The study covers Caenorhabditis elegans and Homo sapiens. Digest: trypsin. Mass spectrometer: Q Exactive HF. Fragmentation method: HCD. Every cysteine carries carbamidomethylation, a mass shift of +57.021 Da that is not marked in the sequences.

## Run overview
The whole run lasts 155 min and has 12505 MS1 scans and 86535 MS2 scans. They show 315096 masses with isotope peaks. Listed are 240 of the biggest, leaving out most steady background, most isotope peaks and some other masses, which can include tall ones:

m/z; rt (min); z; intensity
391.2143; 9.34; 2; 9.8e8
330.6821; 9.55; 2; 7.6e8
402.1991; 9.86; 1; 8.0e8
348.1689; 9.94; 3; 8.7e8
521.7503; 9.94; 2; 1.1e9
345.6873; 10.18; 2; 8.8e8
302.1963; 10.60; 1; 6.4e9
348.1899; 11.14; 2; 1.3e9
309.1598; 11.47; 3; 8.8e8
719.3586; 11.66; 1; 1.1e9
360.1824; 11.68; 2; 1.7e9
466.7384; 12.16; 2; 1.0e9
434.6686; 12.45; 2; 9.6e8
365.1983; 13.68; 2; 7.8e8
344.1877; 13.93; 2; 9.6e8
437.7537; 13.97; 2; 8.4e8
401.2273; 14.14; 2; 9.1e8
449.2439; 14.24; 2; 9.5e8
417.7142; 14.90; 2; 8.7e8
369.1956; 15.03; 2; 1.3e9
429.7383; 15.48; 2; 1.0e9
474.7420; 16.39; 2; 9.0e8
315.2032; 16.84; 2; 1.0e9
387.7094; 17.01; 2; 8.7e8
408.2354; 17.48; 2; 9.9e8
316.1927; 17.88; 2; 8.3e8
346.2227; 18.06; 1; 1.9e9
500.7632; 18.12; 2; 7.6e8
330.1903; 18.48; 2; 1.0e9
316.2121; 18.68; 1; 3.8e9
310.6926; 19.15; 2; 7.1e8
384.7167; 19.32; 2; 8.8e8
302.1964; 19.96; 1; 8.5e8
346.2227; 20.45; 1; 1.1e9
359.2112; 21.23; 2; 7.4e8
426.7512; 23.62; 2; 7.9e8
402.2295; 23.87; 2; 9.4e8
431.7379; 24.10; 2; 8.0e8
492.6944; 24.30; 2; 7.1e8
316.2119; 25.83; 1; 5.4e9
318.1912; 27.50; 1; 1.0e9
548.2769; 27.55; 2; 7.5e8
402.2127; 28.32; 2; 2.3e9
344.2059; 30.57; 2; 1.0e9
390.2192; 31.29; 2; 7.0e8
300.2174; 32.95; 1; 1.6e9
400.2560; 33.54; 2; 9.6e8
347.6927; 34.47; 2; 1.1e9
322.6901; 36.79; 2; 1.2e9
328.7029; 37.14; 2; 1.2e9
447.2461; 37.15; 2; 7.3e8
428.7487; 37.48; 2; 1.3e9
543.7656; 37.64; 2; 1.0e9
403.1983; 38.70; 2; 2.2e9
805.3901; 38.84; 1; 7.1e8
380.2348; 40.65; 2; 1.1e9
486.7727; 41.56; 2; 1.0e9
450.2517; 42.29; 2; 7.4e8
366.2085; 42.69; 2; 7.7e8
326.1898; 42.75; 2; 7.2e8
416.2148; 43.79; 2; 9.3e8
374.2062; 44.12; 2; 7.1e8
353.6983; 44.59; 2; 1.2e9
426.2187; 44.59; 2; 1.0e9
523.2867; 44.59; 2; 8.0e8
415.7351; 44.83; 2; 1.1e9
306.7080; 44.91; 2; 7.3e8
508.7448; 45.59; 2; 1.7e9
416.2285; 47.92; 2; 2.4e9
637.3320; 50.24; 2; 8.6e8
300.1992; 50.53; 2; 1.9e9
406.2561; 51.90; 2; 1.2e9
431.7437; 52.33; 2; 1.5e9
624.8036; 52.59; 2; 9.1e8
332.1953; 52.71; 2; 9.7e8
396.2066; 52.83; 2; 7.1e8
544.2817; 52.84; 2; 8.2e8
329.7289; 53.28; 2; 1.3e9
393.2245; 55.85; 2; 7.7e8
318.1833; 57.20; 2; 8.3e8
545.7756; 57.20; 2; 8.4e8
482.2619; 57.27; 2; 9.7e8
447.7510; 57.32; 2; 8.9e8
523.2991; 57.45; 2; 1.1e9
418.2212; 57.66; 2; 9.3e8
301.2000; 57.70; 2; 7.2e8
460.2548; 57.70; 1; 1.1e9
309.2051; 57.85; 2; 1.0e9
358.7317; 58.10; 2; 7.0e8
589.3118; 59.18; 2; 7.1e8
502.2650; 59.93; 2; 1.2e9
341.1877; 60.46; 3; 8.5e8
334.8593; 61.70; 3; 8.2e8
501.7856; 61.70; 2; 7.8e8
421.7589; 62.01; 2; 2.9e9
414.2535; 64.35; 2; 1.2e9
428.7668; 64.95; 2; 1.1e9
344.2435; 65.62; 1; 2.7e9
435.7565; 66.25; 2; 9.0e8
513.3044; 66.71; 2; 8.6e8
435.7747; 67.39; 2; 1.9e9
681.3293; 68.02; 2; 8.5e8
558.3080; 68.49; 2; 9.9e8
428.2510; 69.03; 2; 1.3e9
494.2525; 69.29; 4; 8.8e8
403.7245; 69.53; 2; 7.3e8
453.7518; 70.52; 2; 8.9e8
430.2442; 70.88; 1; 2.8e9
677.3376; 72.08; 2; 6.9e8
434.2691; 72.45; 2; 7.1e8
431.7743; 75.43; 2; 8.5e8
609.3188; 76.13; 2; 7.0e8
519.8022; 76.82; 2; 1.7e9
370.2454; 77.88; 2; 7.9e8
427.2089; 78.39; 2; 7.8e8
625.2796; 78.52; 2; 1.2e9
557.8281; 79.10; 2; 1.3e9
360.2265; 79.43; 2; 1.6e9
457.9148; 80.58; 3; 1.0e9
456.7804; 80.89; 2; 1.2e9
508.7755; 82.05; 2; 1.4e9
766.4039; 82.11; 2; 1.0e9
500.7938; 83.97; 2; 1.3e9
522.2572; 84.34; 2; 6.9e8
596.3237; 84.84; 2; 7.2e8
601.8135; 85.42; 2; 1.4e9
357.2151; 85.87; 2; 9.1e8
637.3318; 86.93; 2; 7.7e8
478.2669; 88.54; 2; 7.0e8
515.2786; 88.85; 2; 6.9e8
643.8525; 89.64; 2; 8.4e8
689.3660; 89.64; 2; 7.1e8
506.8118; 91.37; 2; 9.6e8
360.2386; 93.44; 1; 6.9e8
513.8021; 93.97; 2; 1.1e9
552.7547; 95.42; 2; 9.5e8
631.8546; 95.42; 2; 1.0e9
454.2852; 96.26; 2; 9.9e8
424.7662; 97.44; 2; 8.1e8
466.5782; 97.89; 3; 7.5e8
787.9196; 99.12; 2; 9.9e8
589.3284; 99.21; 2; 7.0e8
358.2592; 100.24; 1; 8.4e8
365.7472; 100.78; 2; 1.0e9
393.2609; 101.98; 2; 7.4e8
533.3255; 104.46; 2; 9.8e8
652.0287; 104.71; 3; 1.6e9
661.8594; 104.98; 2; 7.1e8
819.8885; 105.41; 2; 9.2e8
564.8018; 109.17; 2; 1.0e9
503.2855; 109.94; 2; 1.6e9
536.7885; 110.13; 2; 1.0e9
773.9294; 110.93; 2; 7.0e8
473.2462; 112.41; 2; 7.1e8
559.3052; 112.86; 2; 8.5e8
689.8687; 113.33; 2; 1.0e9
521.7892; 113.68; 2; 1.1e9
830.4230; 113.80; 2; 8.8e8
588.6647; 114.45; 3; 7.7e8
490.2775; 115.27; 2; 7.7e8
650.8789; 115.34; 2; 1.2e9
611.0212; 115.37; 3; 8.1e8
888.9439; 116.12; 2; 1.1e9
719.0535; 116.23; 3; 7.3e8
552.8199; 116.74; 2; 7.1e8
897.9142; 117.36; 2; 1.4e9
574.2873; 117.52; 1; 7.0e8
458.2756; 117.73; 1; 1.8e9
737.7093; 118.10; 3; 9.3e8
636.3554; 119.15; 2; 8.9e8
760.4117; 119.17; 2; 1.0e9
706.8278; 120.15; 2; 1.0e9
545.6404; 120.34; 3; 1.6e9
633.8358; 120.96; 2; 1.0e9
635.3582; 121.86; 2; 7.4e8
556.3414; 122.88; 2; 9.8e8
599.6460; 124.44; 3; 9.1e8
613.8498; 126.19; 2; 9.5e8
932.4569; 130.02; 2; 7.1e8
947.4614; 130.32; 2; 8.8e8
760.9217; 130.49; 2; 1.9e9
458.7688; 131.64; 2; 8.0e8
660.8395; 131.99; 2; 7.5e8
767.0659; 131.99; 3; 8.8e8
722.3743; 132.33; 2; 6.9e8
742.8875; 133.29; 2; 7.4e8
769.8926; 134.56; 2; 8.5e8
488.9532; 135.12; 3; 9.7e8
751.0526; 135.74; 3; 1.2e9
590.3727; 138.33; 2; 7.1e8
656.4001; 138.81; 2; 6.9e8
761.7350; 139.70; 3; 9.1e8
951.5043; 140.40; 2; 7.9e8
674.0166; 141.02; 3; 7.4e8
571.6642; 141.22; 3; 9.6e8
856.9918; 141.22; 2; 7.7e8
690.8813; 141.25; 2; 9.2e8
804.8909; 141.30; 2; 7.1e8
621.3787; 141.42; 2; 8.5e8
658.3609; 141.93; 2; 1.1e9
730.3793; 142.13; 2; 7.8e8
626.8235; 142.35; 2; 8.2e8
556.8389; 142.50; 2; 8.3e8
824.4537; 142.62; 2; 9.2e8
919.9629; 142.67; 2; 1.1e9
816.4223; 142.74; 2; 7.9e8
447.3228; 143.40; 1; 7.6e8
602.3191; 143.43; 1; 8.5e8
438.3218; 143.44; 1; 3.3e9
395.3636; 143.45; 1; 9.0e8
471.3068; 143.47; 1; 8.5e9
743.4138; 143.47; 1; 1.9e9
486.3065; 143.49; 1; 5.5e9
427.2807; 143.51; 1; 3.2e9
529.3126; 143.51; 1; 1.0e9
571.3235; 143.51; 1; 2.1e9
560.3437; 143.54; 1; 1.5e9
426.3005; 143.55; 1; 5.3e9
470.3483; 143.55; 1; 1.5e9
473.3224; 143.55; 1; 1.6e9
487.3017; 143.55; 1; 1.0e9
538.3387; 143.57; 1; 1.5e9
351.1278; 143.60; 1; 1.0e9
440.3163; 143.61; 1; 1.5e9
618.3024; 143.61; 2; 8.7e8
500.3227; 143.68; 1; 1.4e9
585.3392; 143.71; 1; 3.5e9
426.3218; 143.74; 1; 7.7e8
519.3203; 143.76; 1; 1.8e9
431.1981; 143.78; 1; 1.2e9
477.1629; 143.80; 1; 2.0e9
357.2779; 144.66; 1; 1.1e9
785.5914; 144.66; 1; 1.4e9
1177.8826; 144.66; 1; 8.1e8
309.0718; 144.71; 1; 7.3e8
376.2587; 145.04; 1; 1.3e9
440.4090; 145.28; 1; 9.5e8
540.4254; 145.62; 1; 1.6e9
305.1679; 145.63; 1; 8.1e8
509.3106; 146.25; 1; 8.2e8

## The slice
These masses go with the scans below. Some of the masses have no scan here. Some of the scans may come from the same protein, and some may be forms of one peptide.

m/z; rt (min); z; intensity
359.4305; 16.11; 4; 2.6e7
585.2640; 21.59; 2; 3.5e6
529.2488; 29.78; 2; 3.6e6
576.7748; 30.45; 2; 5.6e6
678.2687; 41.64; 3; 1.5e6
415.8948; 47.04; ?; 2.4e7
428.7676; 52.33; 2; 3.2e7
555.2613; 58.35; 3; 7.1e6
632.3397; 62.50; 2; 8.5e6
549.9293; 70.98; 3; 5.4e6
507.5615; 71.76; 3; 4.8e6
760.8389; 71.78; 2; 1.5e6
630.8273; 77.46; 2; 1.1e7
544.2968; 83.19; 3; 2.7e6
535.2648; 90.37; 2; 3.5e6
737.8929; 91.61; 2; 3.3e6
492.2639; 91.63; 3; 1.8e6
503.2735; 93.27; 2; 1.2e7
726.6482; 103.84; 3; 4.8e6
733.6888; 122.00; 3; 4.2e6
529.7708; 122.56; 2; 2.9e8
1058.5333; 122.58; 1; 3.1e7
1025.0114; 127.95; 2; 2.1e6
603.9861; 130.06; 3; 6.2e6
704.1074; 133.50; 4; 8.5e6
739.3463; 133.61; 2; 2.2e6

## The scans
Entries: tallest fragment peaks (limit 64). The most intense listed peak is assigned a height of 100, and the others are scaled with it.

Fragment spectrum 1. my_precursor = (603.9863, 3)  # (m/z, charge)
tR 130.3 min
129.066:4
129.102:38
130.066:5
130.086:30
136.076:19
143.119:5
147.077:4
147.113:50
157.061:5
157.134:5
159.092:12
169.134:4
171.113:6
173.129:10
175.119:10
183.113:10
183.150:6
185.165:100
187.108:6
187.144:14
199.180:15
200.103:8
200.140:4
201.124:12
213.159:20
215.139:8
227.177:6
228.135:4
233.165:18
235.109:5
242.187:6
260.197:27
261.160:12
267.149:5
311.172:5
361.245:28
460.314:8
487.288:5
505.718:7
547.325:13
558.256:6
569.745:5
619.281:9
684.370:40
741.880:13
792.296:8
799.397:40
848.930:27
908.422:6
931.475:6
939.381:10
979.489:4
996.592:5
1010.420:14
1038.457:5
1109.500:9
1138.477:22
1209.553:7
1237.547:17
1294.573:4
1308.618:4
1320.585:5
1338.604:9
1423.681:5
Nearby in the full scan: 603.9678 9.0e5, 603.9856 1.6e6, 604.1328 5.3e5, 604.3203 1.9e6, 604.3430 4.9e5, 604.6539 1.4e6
Candidates:
* IVDDFREEFAQVTLK (very strong)
Protein: cGMP-dependent protein kinase egl-4 (egl-4, O76360)
Peak annotations: 147.11 y1 +K, 260.20 y2 +L, 361.25 y3 +T, 460.31 y4 +V, 684.37 y11++, 741.88 y12++ +D, 799.40 y13++ +D, 848.93 y14++ +V, 213.16 b2 +IV, 129.10 y1-H2O, 130.09 y1-NH3, 242.19 y2-H2O, 185.17 a2, 173.13 int VT-CO, 183.11 int VT-H2O, 187.14 int TL-CO, 200.10 int AQ, 200.14 int QV-CO, 201.12 int VT, 215.14 int TL, 228.14 int QV

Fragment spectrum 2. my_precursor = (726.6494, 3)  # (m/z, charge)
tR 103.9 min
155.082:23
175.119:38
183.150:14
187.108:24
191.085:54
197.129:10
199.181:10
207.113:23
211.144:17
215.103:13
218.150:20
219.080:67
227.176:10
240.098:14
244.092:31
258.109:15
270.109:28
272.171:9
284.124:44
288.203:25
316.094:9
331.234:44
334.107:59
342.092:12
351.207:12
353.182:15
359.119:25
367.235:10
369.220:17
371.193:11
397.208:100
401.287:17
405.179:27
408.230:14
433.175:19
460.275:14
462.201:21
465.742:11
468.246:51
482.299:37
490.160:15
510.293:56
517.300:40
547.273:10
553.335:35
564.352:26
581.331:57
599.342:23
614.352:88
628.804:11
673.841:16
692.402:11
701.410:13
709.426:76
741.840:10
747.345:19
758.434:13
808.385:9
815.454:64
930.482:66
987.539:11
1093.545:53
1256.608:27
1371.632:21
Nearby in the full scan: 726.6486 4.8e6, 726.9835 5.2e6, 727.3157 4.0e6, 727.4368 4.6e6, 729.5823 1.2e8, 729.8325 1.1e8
Candidates:
* M[Oxidation]ADVMDQDYYDGGHYIIR (very strong)
Protein: cGMP-dependent protein kinase egl-4 (egl-4, O76360)
Peak annotations: 175.12 y1 +R, 288.20 y2 +I, 401.29 y3 +I, 564.35 y4 +Y, 701.41 y5 +H, 351.21 y5++, 758.43 y6 +G, 815.45 y7 +G, 408.23 y7++, 930.48 y8 +D, 465.74 y8++, 1093.55 y9 +Y, 547.27 y9++, 1256.61 y10 +Y, 628.80 y10++, 1371.63 y11 +D, 219.08 b2 +M[Oxidation]A, 334.11 b3 +D, 433.18 b4 +V, 741.84 y12-NH3++, 155.08 b2-CH4SO, 270.11 b3-CH4SO, 316.09 b3-H2O, 191.09 a2, 405.18 a4, 359.12 int DQD, 490.16 int MDQD

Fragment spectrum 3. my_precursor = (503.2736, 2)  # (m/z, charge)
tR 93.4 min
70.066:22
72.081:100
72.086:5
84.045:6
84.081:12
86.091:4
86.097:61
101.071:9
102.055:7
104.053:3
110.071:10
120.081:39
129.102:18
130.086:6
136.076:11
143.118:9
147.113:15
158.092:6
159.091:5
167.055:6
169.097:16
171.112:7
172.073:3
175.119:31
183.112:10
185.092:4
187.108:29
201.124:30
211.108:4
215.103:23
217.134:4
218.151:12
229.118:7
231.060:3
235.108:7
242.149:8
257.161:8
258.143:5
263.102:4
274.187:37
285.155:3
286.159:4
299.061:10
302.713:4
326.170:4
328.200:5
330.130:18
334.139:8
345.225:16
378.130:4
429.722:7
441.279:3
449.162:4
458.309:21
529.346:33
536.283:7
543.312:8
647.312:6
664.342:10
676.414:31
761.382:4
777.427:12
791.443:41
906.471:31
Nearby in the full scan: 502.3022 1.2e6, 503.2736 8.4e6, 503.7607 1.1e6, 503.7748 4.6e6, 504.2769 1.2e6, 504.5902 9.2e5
Candidates:
* EVLQFDVR (moderate)
Protein: Major facilitator superfamily (MFS) profile domain-containing protein (C01B4.7, G5EDZ6), if the peptide is right
Peak annotations: 175.12 y1 +R, 274.19 y2 +V, 536.28 y4 +FD, 664.34 y5 +Q, 777.43 y6 +L, 229.12 b2 +EV, 158.09 y1-NH3, 257.16 y2-NH3, 647.31 y5-NH3, 211.11 b2-H2O, 102.06 a1, 201.12 a2, 187.11 int DV-CO, 215.10 int DV, 235.11 int FD-CO, 242.15 int LQ, 263.10 int FD, 72.08 V immonium, 84.05 E-H2O immonium, 86.10 L/I immonium, 101.07 Q immonium, 120.08 F immonium

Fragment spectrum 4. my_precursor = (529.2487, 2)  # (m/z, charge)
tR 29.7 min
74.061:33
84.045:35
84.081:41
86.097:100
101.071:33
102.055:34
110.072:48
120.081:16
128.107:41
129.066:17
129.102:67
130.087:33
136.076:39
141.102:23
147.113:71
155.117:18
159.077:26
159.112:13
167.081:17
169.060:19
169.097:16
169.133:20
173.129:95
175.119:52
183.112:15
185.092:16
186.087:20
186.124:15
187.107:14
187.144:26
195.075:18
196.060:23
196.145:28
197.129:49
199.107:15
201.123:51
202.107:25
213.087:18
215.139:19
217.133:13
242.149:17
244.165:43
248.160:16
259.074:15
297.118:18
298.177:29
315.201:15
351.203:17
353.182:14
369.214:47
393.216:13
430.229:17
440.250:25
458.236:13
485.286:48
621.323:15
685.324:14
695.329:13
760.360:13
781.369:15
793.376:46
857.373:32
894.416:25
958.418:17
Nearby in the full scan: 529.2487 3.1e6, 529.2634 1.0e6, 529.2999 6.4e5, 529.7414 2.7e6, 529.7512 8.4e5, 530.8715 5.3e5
Candidates:
* VTGDYEM[Oxidation]VK (very strong)
Protein: Major facilitator superfamily (MFS) profile domain-containing protein (C01B4.7, G5EDZ6)
Peak annotations: 147.11 y1 +K, 393.22 y3 +M[Oxidation]V, 685.32 y5 +YE, 857.37 y7 +GD, 958.42 y8 +T, 201.12 b2 +VT, 129.10 y1-H2O, 130.09 y1-NH3, 621.32 y5-CH4SO, 793.38 y7-CH4SO, 894.42 y8-CH4SO, 183.11 b2-H2O, 173.13 a2, 74.06 T immonium, 84.05 E-H2O immonium, 84.08 K-NH3 immonium, 102.06 E immonium, 136.08 Y immonium

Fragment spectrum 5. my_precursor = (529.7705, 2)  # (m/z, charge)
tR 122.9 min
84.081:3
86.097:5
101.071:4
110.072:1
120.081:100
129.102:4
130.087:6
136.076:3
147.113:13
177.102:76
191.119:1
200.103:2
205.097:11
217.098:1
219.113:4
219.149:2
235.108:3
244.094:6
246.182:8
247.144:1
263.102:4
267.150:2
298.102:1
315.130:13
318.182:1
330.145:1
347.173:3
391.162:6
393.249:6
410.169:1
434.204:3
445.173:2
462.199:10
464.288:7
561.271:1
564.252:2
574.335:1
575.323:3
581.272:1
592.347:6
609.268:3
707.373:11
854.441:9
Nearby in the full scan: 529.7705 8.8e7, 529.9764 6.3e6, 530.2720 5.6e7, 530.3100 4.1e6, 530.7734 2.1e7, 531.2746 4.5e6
Candidates:
* GFFDQAFVK (very strong)
Protein: Cytochrome b-c1 complex subunit 8 (CELE_F45H10.2, O45525)
Peak annotations: 147.11 y1 +K, 246.18 y2 +V, 393.25 y3 +F, 464.29 y4 +A, 592.35 y5 +Q, 707.37 y6 +D, 854.44 y7 +F, 205.10 b2 +GF, 129.10 y1-H2O, 130.09 y1-NH3, 575.32 y5-NH3, 177.10 a2, 191.12 int AF-CO, 200.10 int QA, 219.11 int AF, 219.15 int FV-CO, 235.11 int FD-CO, 244.09 int DQ, 247.14 int FV, 263.10 int FD, 315.13 int DQA, 318.18 int AFV, 347.17 int QAF, 391.16 int FDQ, 410.17 int FFD, 462.20 int FDQA, 84.08 K-NH3 immonium, 101.07 Q immonium, 120.08 F immonium

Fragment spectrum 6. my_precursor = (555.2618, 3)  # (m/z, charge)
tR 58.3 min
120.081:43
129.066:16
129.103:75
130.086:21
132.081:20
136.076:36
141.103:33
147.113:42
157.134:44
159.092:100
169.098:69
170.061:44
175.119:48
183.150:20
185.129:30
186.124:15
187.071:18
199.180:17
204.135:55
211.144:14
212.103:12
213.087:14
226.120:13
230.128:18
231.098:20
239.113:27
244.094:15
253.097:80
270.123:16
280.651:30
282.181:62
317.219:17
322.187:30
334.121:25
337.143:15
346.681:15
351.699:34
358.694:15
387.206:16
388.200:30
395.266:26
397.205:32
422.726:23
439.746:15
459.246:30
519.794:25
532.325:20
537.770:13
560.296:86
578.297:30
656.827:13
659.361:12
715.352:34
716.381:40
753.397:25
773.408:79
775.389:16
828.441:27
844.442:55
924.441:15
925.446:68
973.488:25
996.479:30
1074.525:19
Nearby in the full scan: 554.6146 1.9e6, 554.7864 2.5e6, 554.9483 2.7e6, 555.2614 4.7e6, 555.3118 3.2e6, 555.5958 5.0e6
Candidates:
* WM[Oxidation]QQTEAGGVTHFR (very strong)
Protein: Pre-mRNA-splicing factor 8 homolog (prp-8, P34369)
Peak annotations: 175.12 y1 +R, 322.19 y2 +F, 459.25 y3 +H, 230.13 y3++, 560.30 y4 +T, 280.65 y4++, 659.36 y5 +V, 716.38 y6 +G, 358.69 y6++, 773.41 y7 +G, 387.21 y7++, 844.44 y8 +A, 422.73 y8++, 973.49 y9 +E, 1074.53 y10 +T, 537.77 y10++, 334.12 b2 +WM[Oxidation], 656.83 y12-H2O++, 270.12 b2-CH4SO, 120.08 F immonium, 159.09 W immonium

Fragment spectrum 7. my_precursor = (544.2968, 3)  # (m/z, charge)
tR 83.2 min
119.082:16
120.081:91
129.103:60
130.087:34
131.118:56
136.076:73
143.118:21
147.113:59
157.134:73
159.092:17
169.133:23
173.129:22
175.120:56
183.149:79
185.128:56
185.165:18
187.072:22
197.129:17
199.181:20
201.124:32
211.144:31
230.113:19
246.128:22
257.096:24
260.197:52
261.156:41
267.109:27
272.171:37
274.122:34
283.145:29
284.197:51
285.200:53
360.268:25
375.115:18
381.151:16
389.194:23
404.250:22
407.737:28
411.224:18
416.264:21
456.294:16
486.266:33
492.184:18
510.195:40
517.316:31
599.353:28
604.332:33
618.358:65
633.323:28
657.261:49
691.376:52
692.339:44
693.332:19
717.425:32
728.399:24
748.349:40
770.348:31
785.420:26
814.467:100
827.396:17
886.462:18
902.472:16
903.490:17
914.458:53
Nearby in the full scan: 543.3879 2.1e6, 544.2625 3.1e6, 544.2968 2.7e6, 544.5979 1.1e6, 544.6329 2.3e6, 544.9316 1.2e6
Candidates:
* RISELEGEVTTLQR (very strong)
Protein: cGMP-dependent protein kinase egl-4 (egl-4, O76360)
Peak annotations: 175.12 y1 +R, 416.26 y3 +LQ, 517.32 y4 +T, 618.36 y5 +T, 717.43 y6 +V, 903.49 y8 +GE, 486.27 b4, 599.35 b5 +L, 728.40 b6 +E, 785.42 b7 +G, 914.46 b8 +E, 886.46 y8-NH3
Likely co-fragmented peptide: EHNEFIIDGSDINK [z=3] - 147.11 y1, 261.16 y2, 267.11 b2, 381.15 b3, 510.20 b4, 633.32 y6, 657.26 b5, 748.35 y7, 770.35 b6

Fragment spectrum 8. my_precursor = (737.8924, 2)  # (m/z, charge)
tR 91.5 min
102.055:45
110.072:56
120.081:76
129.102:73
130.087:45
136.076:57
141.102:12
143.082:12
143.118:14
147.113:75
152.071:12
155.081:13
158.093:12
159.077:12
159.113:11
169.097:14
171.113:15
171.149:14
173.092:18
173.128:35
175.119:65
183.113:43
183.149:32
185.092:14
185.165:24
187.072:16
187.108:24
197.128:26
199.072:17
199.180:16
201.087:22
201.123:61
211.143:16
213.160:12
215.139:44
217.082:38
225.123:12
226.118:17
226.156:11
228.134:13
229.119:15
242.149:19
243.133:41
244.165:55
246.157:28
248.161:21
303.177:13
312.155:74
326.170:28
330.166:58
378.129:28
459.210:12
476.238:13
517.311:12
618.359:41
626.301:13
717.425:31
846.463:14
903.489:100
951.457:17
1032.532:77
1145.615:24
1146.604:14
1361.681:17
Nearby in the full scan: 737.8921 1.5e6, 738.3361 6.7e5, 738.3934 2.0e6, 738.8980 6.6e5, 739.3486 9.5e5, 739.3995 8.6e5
Compared with scan 7, the neutral mass is about 156.10 Da lighter. Shared peaks include that scan's y1, y4, y5, y6 and y8. Shifted by that mass: that scan's b4 to 330.17 (b3 here).
Candidates:
* ISELEGEVTTLQR (very strong)
Protein: cGMP-dependent protein kinase egl-4 (egl-4, O76360)
Peak annotations: 175.12 y1 +R, 303.18 y2 +Q, 517.31 y4 +TL, 618.36 y5 +T, 717.43 y6 +V, 846.46 y7 +E, 903.49 y8 +G, 1032.53 y9 +E, 1145.62 y10 +L, 1361.68 y12 +SE, 201.12 b2 +IS, 330.17 b3 +E, 158.09 y1-NH3, 183.11 b2-H2O, 312.16 b3-H2O, 173.13 a2, 459.21 int SELE, 102.06 E immonium

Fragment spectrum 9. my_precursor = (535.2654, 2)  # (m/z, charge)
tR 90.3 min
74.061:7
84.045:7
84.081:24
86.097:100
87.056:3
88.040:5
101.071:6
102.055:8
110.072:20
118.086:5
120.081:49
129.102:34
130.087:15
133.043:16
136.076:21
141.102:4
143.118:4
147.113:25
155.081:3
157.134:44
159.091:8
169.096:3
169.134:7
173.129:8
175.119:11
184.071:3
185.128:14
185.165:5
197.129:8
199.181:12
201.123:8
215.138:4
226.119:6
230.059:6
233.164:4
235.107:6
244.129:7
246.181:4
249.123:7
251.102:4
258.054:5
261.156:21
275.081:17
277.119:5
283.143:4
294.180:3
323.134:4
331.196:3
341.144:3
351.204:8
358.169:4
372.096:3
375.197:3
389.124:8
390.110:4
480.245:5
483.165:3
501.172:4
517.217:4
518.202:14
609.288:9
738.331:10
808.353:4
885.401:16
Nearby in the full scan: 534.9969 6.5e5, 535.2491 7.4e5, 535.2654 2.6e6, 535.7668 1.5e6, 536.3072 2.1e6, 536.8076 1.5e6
Candidates:
* ALFEEEGFK (very strong)
Protein: PHD-type domain-containing protein (CELE_F53H1.4, O45075)
Peak annotations: 147.11 y1 +K, 294.18 y2 +F, 351.20 y3 +G, 480.25 y4 +E, 609.29 y5 +E, 738.33 y6 +E, 885.40 y7 +F, 185.13 b2 +AL, 129.10 y1-H2O, 130.09 y1-NH3, 157.13 a2, 249.12 int FE-CO, 277.12 int FE, 84.05 E-H2O immonium, 84.08 K-NH3 immonium, 86.10 L/I immonium, 102.06 E immonium, 120.08 F immonium

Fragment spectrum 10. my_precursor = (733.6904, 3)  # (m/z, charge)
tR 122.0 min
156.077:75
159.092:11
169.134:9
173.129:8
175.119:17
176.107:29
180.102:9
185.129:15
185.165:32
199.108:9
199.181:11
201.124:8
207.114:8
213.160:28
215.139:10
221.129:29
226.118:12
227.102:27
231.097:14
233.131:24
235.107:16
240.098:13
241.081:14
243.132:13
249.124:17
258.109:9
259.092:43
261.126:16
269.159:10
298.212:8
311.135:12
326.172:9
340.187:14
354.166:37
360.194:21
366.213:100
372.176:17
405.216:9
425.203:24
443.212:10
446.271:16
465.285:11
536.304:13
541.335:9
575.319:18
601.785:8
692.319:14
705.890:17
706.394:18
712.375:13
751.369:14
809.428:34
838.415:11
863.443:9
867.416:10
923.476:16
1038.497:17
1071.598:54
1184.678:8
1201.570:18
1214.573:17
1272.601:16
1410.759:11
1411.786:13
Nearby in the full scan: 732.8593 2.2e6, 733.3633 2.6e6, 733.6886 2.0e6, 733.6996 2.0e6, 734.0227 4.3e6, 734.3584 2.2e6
Candidates:
* EELALIEQ[Deamidated]AYDNPHEALSR (strong)
* EELALIEQAYDNPHEALSR isolated at M+1 (very weak)
Protein: Pre-mRNA-splicing factor 8 homolog (prp-8, P34369)
Peak annotations, assuming the first: 175.12 y1 +R, 446.27 y4 +ALS, 575.32 y5 +E, 712.38 y6 +H, 809.43 y7 +P, 405.22 y7++, 923.48 y8 +N, 1038.50 y9 +D, 1201.57 y10 +Y, 1272.60 y11 +A, 259.09 b2 +EE, 372.18 b3 +L, 443.21 b4 +A, 692.32 y12-H2O++, 241.08 b2-H2O, 354.17 b3-H2O, 425.20 b4-H2O, 231.10 a2, 298.21 int LAL

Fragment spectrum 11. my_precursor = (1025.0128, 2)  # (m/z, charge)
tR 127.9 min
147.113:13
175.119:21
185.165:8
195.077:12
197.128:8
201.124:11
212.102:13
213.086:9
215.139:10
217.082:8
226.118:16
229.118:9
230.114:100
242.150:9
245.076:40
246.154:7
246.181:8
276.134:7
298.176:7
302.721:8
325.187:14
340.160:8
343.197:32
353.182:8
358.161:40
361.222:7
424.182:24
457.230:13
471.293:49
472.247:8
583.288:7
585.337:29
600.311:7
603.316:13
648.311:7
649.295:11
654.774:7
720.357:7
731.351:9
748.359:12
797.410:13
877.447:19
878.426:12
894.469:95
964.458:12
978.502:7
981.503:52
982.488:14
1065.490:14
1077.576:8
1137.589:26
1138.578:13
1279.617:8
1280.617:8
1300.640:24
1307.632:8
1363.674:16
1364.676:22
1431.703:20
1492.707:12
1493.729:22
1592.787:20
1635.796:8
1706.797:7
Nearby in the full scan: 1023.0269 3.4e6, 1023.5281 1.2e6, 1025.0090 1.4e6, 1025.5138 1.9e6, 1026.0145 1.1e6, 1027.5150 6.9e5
Candidates:
* TQIAGFMYGVSPPDNPQVK (very strong)
Protein: Pre-mRNA-splicing factor 8 homolog (prp-8, P34369)
Peak annotations: 147.11 y1 +K, 246.18 y2 +V, 471.29 y4 +PQ, 585.34 y5 +N, 797.41 y7 +PD, 894.47 y8 +P, 981.50 y9 +S, 1137.59 y11 +GV, 1300.64 y12 +Y, 1431.70 y13 +M, 1635.80 y15 +GF, 230.11 b2 +TQ, 343.20 b3 +I, 877.45 y8-NH3, 212.10 b2-H2O, 213.09 b2-NH3, 325.19 b3-H2O, 600.31 b6-H2O, 731.35 b7-H2O, 226.12 int PQ, 242.15 int QI, 276.13 int AGF, 340.16 int NPQ, 424.18 int PPDN, 649.30 int PPDNPQ

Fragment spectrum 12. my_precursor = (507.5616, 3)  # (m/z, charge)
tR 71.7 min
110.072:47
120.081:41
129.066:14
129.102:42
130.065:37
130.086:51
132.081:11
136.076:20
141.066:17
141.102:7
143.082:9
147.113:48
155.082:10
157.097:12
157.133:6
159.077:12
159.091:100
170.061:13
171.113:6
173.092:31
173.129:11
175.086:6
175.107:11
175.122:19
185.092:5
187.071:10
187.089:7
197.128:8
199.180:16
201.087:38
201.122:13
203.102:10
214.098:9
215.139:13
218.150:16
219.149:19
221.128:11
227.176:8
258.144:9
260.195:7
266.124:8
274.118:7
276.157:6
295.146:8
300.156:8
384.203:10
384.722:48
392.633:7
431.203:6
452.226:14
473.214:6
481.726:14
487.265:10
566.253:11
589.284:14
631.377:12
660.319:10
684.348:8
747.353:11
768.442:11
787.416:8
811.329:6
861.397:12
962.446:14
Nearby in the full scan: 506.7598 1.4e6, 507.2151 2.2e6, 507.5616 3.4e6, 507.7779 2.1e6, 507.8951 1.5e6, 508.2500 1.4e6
Candidates:
* ADWWTNSAHYNR (very strong)
Protein: Pre-mRNA-splicing factor 8 homolog (prp-8, P34369)
Peak annotations: 452.23 y3 +YNR, 589.28 y4 +H, 295.15 y4++, 660.32 y5 +A, 747.35 y6 +S, 861.40 y7 +N, 431.20 y7++, 962.45 y8 +T, 481.73 y8++, 187.07 b2 +AD, 473.21 y8-NH3++, 566.25 y9-NH3++, 159.08 a2, 110.07 H immonium, 136.08 Y immonium, 159.09 W immonium

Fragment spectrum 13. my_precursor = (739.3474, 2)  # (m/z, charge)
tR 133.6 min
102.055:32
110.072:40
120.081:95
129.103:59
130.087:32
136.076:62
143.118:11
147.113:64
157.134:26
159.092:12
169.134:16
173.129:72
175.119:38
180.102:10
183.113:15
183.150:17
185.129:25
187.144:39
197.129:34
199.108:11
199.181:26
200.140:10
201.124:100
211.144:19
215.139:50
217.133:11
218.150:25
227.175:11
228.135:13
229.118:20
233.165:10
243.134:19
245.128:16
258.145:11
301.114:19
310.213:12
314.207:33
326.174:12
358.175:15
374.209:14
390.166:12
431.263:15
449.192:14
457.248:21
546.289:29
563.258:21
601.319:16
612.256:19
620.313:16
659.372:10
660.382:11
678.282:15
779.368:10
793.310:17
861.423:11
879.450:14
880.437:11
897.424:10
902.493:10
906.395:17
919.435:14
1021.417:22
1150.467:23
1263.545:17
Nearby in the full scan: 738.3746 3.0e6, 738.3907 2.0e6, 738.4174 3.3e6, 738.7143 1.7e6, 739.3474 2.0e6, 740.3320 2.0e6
Candidates:
* LTLEDLDDSWDR (very strong)
Protein: Pre-mRNA-splicing factor 8 homolog (prp-8, P34369)
Peak annotations: 175.12 y1 +R, 563.26 y4 +SWD, 678.28 y5 +D, 793.31 y6 +D, 906.40 y7 +L, 1021.42 y8 +D, 1150.47 y9 +E, 1263.55 y10 +L, 215.14 b2 +LT, 197.13 b2-H2O, 310.21 b3-H2O, 897.42 b8-H2O, 187.14 a2, 102.06 E immonium, 159.09 W immonium

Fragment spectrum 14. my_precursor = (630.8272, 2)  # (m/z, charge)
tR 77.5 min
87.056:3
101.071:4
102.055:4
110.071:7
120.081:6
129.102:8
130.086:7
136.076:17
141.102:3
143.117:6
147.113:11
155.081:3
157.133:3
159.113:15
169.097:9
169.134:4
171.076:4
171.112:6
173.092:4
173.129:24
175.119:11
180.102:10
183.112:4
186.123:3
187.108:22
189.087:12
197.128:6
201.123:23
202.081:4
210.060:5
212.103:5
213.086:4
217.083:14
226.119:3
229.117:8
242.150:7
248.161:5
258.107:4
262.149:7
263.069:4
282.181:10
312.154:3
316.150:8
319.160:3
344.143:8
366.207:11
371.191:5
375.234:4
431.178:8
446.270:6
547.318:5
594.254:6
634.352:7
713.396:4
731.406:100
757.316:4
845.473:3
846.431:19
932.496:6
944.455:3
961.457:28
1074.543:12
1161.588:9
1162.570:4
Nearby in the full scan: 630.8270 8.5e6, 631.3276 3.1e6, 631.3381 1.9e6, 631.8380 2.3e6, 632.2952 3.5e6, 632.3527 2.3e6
Candidates:
* VSLDDPSTAISR (very strong)
Protein: Guanine nucleotide-binding protein G(s) subunit alpha (gsa-1, Q7KPV0)
Peak annotations: 175.12 y1 +R, 262.15 y2 +S, 375.23 y3 +I, 446.27 y4 +A, 547.32 y5 +T, 634.35 y6 +S, 731.41 y7 +P, 366.21 y7++, 846.43 y8 +D, 961.46 y9 +D, 1074.54 y10 +L, 1161.59 y11 +S, 187.11 b2 +VS, 713.40 y7-H2O, 169.10 b2-H2O, 282.18 b3-H2O, 159.11 a2, 155.08 int TA-H2O, 171.08 int ST-H2O, 173.09 int TA, 173.13 int SL-CO, 183.11 int SL-H2O, 189.09 int ST, 201.12 int SL, 213.09 int DP, 229.12 int LD, 316.15 int SLD, 344.14 int LDD, 431.18 int SLDD

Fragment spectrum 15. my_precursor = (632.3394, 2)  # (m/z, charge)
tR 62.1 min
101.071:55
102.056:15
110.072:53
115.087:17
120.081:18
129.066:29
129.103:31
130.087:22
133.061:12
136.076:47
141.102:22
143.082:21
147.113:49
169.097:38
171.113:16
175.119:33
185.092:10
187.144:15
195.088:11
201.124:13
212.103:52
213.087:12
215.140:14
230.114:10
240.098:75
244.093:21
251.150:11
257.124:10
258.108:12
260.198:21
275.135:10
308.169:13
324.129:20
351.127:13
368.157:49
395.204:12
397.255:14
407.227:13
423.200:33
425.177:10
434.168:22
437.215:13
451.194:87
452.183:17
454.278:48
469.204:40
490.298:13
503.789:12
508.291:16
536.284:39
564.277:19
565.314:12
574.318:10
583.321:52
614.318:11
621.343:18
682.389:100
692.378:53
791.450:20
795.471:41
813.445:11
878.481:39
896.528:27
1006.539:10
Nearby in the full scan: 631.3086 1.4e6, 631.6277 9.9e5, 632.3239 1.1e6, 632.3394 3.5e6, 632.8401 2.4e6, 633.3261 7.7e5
Candidates:
* [Gln->pyro-Glu]-QQQTIVEGHIK (very strong)
Protein: cGMP-dependent protein kinase egl-4 (egl-4, O76360)
Peak annotations: 147.11 y1 +K, 260.20 y2 +I, 397.26 y3 +H, 454.28 y4 +G, 583.32 y5 +E, 682.39 y6 +V, 795.47 y7 +I, 896.53 y8 +T, 240.10 b2 +[Gln->pyro-Glu]-QQ, 368.16 b3 +Q, 469.20 b4 +T, 129.10 y1-H2O, 130.09 y1-NH3, 565.31 y5-H2O, 503.79 y9-H2O++, 351.13 b3-NH3, 451.19 b4-H2O, 452.18 b4-NH3, 564.28 b5-H2O, 212.10 a2, 187.14 int TI-CO, 195.09 int GH, 215.14 int TI, 230.11 int QT, 251.15 int HI, 257.12 int QQ, 308.17 int GHI, 324.13 int EGH, 423.20 int VEGH, 437.22 int EGHI, 101.07 Q immonium, 102.06 E immonium, 110.07 H immonium

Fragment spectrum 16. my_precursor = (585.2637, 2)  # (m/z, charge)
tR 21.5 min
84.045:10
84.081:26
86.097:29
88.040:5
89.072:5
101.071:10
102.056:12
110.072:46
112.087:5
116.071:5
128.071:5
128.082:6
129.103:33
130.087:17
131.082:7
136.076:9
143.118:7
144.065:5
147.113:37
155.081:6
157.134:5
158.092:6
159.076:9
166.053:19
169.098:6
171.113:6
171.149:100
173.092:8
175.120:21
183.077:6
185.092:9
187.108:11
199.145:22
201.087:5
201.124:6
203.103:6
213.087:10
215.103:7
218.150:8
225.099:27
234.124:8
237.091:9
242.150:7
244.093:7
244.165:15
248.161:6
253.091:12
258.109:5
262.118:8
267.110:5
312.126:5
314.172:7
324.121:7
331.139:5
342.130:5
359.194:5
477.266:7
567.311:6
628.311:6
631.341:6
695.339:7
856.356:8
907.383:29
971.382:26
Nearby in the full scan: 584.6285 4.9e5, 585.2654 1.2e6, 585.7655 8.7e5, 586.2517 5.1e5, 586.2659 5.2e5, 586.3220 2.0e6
Candidates:
* VVDCAM[Oxidation]TQ[Deamidated]TK (weak)
Protein: MICOS complex subunit MIC27 (moma-1, Q21154), if the peptide is right
Peak annotations: 147.11 y1 +K, 248.16 y2 +T, 856.36 y7, 971.38 y8 +D, 199.15 b2 +VV, 314.17 b3 +D, 129.10 y1-H2O, 130.09 y1-NH3, 359.19 y3-H2O, 907.38 y8-CH4SO, 171.15 a2, 84.08 K-NH3 immonium, 88.04 D immonium

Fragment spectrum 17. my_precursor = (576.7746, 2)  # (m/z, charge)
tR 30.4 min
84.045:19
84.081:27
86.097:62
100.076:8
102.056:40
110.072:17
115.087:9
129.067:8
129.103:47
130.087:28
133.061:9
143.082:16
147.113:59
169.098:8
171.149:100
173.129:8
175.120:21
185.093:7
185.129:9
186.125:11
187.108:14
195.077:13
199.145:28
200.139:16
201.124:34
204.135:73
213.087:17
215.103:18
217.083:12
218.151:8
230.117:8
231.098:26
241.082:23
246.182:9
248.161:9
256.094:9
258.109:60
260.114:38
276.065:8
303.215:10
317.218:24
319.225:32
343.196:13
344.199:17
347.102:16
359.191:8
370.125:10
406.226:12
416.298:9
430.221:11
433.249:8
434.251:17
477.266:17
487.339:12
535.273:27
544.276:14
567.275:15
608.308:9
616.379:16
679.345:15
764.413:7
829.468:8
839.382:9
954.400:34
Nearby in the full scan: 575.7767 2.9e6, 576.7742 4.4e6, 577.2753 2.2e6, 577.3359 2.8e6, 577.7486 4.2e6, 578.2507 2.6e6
Candidates:
* VVDCAMTQTK (very strong)
Protein: MICOS complex subunit MIC27 (moma-1, Q21154)
Peak annotations: 147.11 y1 +K, 248.16 y2 +T, 477.27 y4 +TQ, 608.31 y5 +M, 679.35 y6 +A, 839.38 y7 +C, 954.40 y8 +D, 199.15 b2 +VV, 129.10 y1-H2O, 130.09 y1-NH3, 359.19 y3-NH3, 171.15 a2, 347.10 int DCA, 84.05 Q-NH3 immonium, 84.08 K-NH3 immonium

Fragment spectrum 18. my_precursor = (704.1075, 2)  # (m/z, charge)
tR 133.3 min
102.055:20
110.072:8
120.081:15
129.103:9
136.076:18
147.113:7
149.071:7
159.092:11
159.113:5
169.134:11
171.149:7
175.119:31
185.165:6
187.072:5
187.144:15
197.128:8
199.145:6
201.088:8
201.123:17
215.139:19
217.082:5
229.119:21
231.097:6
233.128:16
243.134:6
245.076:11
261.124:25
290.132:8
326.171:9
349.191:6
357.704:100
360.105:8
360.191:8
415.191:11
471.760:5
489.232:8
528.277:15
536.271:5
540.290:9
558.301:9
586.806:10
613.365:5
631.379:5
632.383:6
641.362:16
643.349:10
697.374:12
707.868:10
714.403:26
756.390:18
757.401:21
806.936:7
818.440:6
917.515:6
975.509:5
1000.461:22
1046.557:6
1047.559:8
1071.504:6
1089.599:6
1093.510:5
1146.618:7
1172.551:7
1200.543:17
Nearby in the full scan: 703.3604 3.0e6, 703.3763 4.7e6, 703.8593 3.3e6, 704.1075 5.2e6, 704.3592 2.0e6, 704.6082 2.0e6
Candidates: unassigned

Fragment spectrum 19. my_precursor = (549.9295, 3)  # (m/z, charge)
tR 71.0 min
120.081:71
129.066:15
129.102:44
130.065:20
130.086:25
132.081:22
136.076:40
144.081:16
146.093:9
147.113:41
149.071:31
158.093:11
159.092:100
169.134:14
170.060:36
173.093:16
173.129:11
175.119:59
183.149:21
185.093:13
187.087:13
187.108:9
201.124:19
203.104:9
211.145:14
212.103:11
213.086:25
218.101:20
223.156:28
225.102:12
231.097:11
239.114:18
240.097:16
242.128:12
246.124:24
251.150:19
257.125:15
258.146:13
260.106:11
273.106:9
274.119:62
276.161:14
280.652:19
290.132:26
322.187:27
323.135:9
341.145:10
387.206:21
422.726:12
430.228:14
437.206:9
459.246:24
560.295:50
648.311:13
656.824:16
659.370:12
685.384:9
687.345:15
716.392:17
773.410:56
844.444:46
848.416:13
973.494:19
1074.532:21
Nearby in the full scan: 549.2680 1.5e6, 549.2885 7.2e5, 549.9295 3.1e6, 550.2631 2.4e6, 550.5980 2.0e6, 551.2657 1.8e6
Against scan 6, this peptide measures about 16.00 Da lighter. The peaks in common include that scan's y5, y6, y7, y7++, y8, y8++, y9 and y10.
Candidates:
* WMQQTEAGGVTHFR (very strong)
Protein: Pre-mRNA-splicing factor 8 homolog (prp-8, P34369)
Peak annotations: 175.12 y1 +R, 322.19 y2 +F, 459.25 y3 +H, 560.30 y4 +T, 280.65 y4++, 659.37 y5 +V, 716.39 y6 +G, 773.41 y7 +G, 387.21 y7++, 844.44 y8 +A, 422.73 y8++, 973.49 y9 +E, 1074.53 y10 +T, 158.09 y1-NH3, 656.82 y12-H2O++, 290.13 a2, 129.07 int AG, 173.13 int VT-CO, 201.12 int VT, 203.10 int TE-CO, 213.09 int TE-H2O, 231.10 int TE, 239.11 int TH, 257.13 int QQ, 258.15 int GVT, 260.11 int MQ, 120.08 F immonium, 159.09 W immonium

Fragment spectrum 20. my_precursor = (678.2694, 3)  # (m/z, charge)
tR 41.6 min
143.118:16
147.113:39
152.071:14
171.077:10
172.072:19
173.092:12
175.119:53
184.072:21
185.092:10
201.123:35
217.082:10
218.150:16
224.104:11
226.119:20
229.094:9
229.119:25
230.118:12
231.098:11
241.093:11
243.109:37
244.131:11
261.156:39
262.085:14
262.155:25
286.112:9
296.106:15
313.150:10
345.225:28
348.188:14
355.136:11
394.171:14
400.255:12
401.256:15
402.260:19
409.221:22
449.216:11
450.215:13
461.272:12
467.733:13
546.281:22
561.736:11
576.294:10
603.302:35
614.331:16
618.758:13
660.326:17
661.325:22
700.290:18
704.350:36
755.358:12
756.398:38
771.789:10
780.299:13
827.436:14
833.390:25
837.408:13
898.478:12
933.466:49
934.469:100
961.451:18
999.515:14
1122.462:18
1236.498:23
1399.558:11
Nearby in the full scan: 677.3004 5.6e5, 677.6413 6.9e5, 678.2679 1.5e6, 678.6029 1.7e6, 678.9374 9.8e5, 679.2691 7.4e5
Candidates:
* GGGGGSTCYNCQ[Deamidated]ETGHFSR (moderate)
* GGGGGSTCYN[Deamidated]CQETGHFSR (very weak)
Protein: CCHC-type domain-containing protein (CELE_K08D12.3, Q966I7)
Peak annotations, assuming the first: 175.12 y1 +R, 262.16 y2 +S, 409.22 y3 +F, 546.28 y4 +H, 603.30 y5 +G, 704.35 y6 +T, 833.39 y7 +E, 1122.46 y9 +CQ[Deamidated], 561.74 y9++, 1236.50 y10 +N, 618.76 y10++, 1399.56 y11 +Y, 700.29 y11++, 780.30 y12++ +C, 172.07 b3 +GGG, 229.09 b4 +G, 286.11 b5 +G, 771.79 y12-NH3++, 355.14 b6-H2O

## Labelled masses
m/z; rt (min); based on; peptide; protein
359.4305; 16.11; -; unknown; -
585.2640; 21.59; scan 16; VVDCAM[Oxidation]TQ[Deamidated]TK (only a guess); moma-1, if the peptide is right
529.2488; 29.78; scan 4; VTGDYEM[Oxidation]VK; C01B4.7
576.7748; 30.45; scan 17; VVDCAMTQTK; moma-1
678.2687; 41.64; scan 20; GGGGGSTCYNCQ[Deamidated]ETGHFSR (site uncertain); CCHC-type domain-containing protein (Q966I7)
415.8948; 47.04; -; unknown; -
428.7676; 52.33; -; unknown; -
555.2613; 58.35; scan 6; WM[Oxidation]QQTEAGGVTHFR; prp-8
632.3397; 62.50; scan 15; [Gln->pyro-Glu]-QQQTIVEGHIK; egl-4
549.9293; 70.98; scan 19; WMQQTEAGGVTHFR; prp-8
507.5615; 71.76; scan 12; ADWWTNSAHYNR; prp-8
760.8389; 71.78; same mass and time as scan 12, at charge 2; ADWWTNSAHYNR; prp-8
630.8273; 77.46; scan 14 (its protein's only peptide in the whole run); VSLDDPSTAISR; gsa-1 (rests on one peptide)
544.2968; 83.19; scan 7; RISELEGEVTTLQR; egl-4
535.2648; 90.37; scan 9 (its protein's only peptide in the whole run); ALFEEEGFK; PHD-type domain-containing protein (O45075) (rests on one peptide)
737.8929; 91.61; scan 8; ISELEGEVTTLQR; egl-4
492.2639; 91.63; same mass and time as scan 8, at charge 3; ISELEGEVTTLQR; egl-4
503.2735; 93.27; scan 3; EVLQFDVR (uncertain); C01B4.7, if the peptide is right
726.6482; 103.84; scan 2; M[Oxidation]ADVMDQDYYDGGHYIIR; egl-4
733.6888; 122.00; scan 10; EELALIEQ[Deamidated]AYDNPHEALSR; prp-8
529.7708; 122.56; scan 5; GFFDQAFVK; Cytochrome b-c1 complex subunit 8 (O45525)
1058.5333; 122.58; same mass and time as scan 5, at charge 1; GFFDQAFVK; Cytochrome b-c1 complex subunit 8 (O45525)
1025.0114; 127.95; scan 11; TQIAGFMYGVSPPDNPQVK; prp-8
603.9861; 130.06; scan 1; IVDDFREEFAQVTLK; egl-4
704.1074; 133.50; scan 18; unknown; -
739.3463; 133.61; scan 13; LTLEDLDDSWDR; prp-8

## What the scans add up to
- Scans 1, 2, 7, 8 and 15: 5 peptides of cGMP-dependent protein kinase egl-4 (egl-4, O76360). These scans cover residues 85-109, 331-348 and 453-467 of its 780 residues.
- Scans 6, 10, 11, 12, 13 and 19: 5 peptides of Pre-mRNA-splicing factor 8 homolog (prp-8, P34369). These scans cover residues 739-750, 854-872, 1334-1347, 1396-1407 and 2115-2133 of its 2329 residues.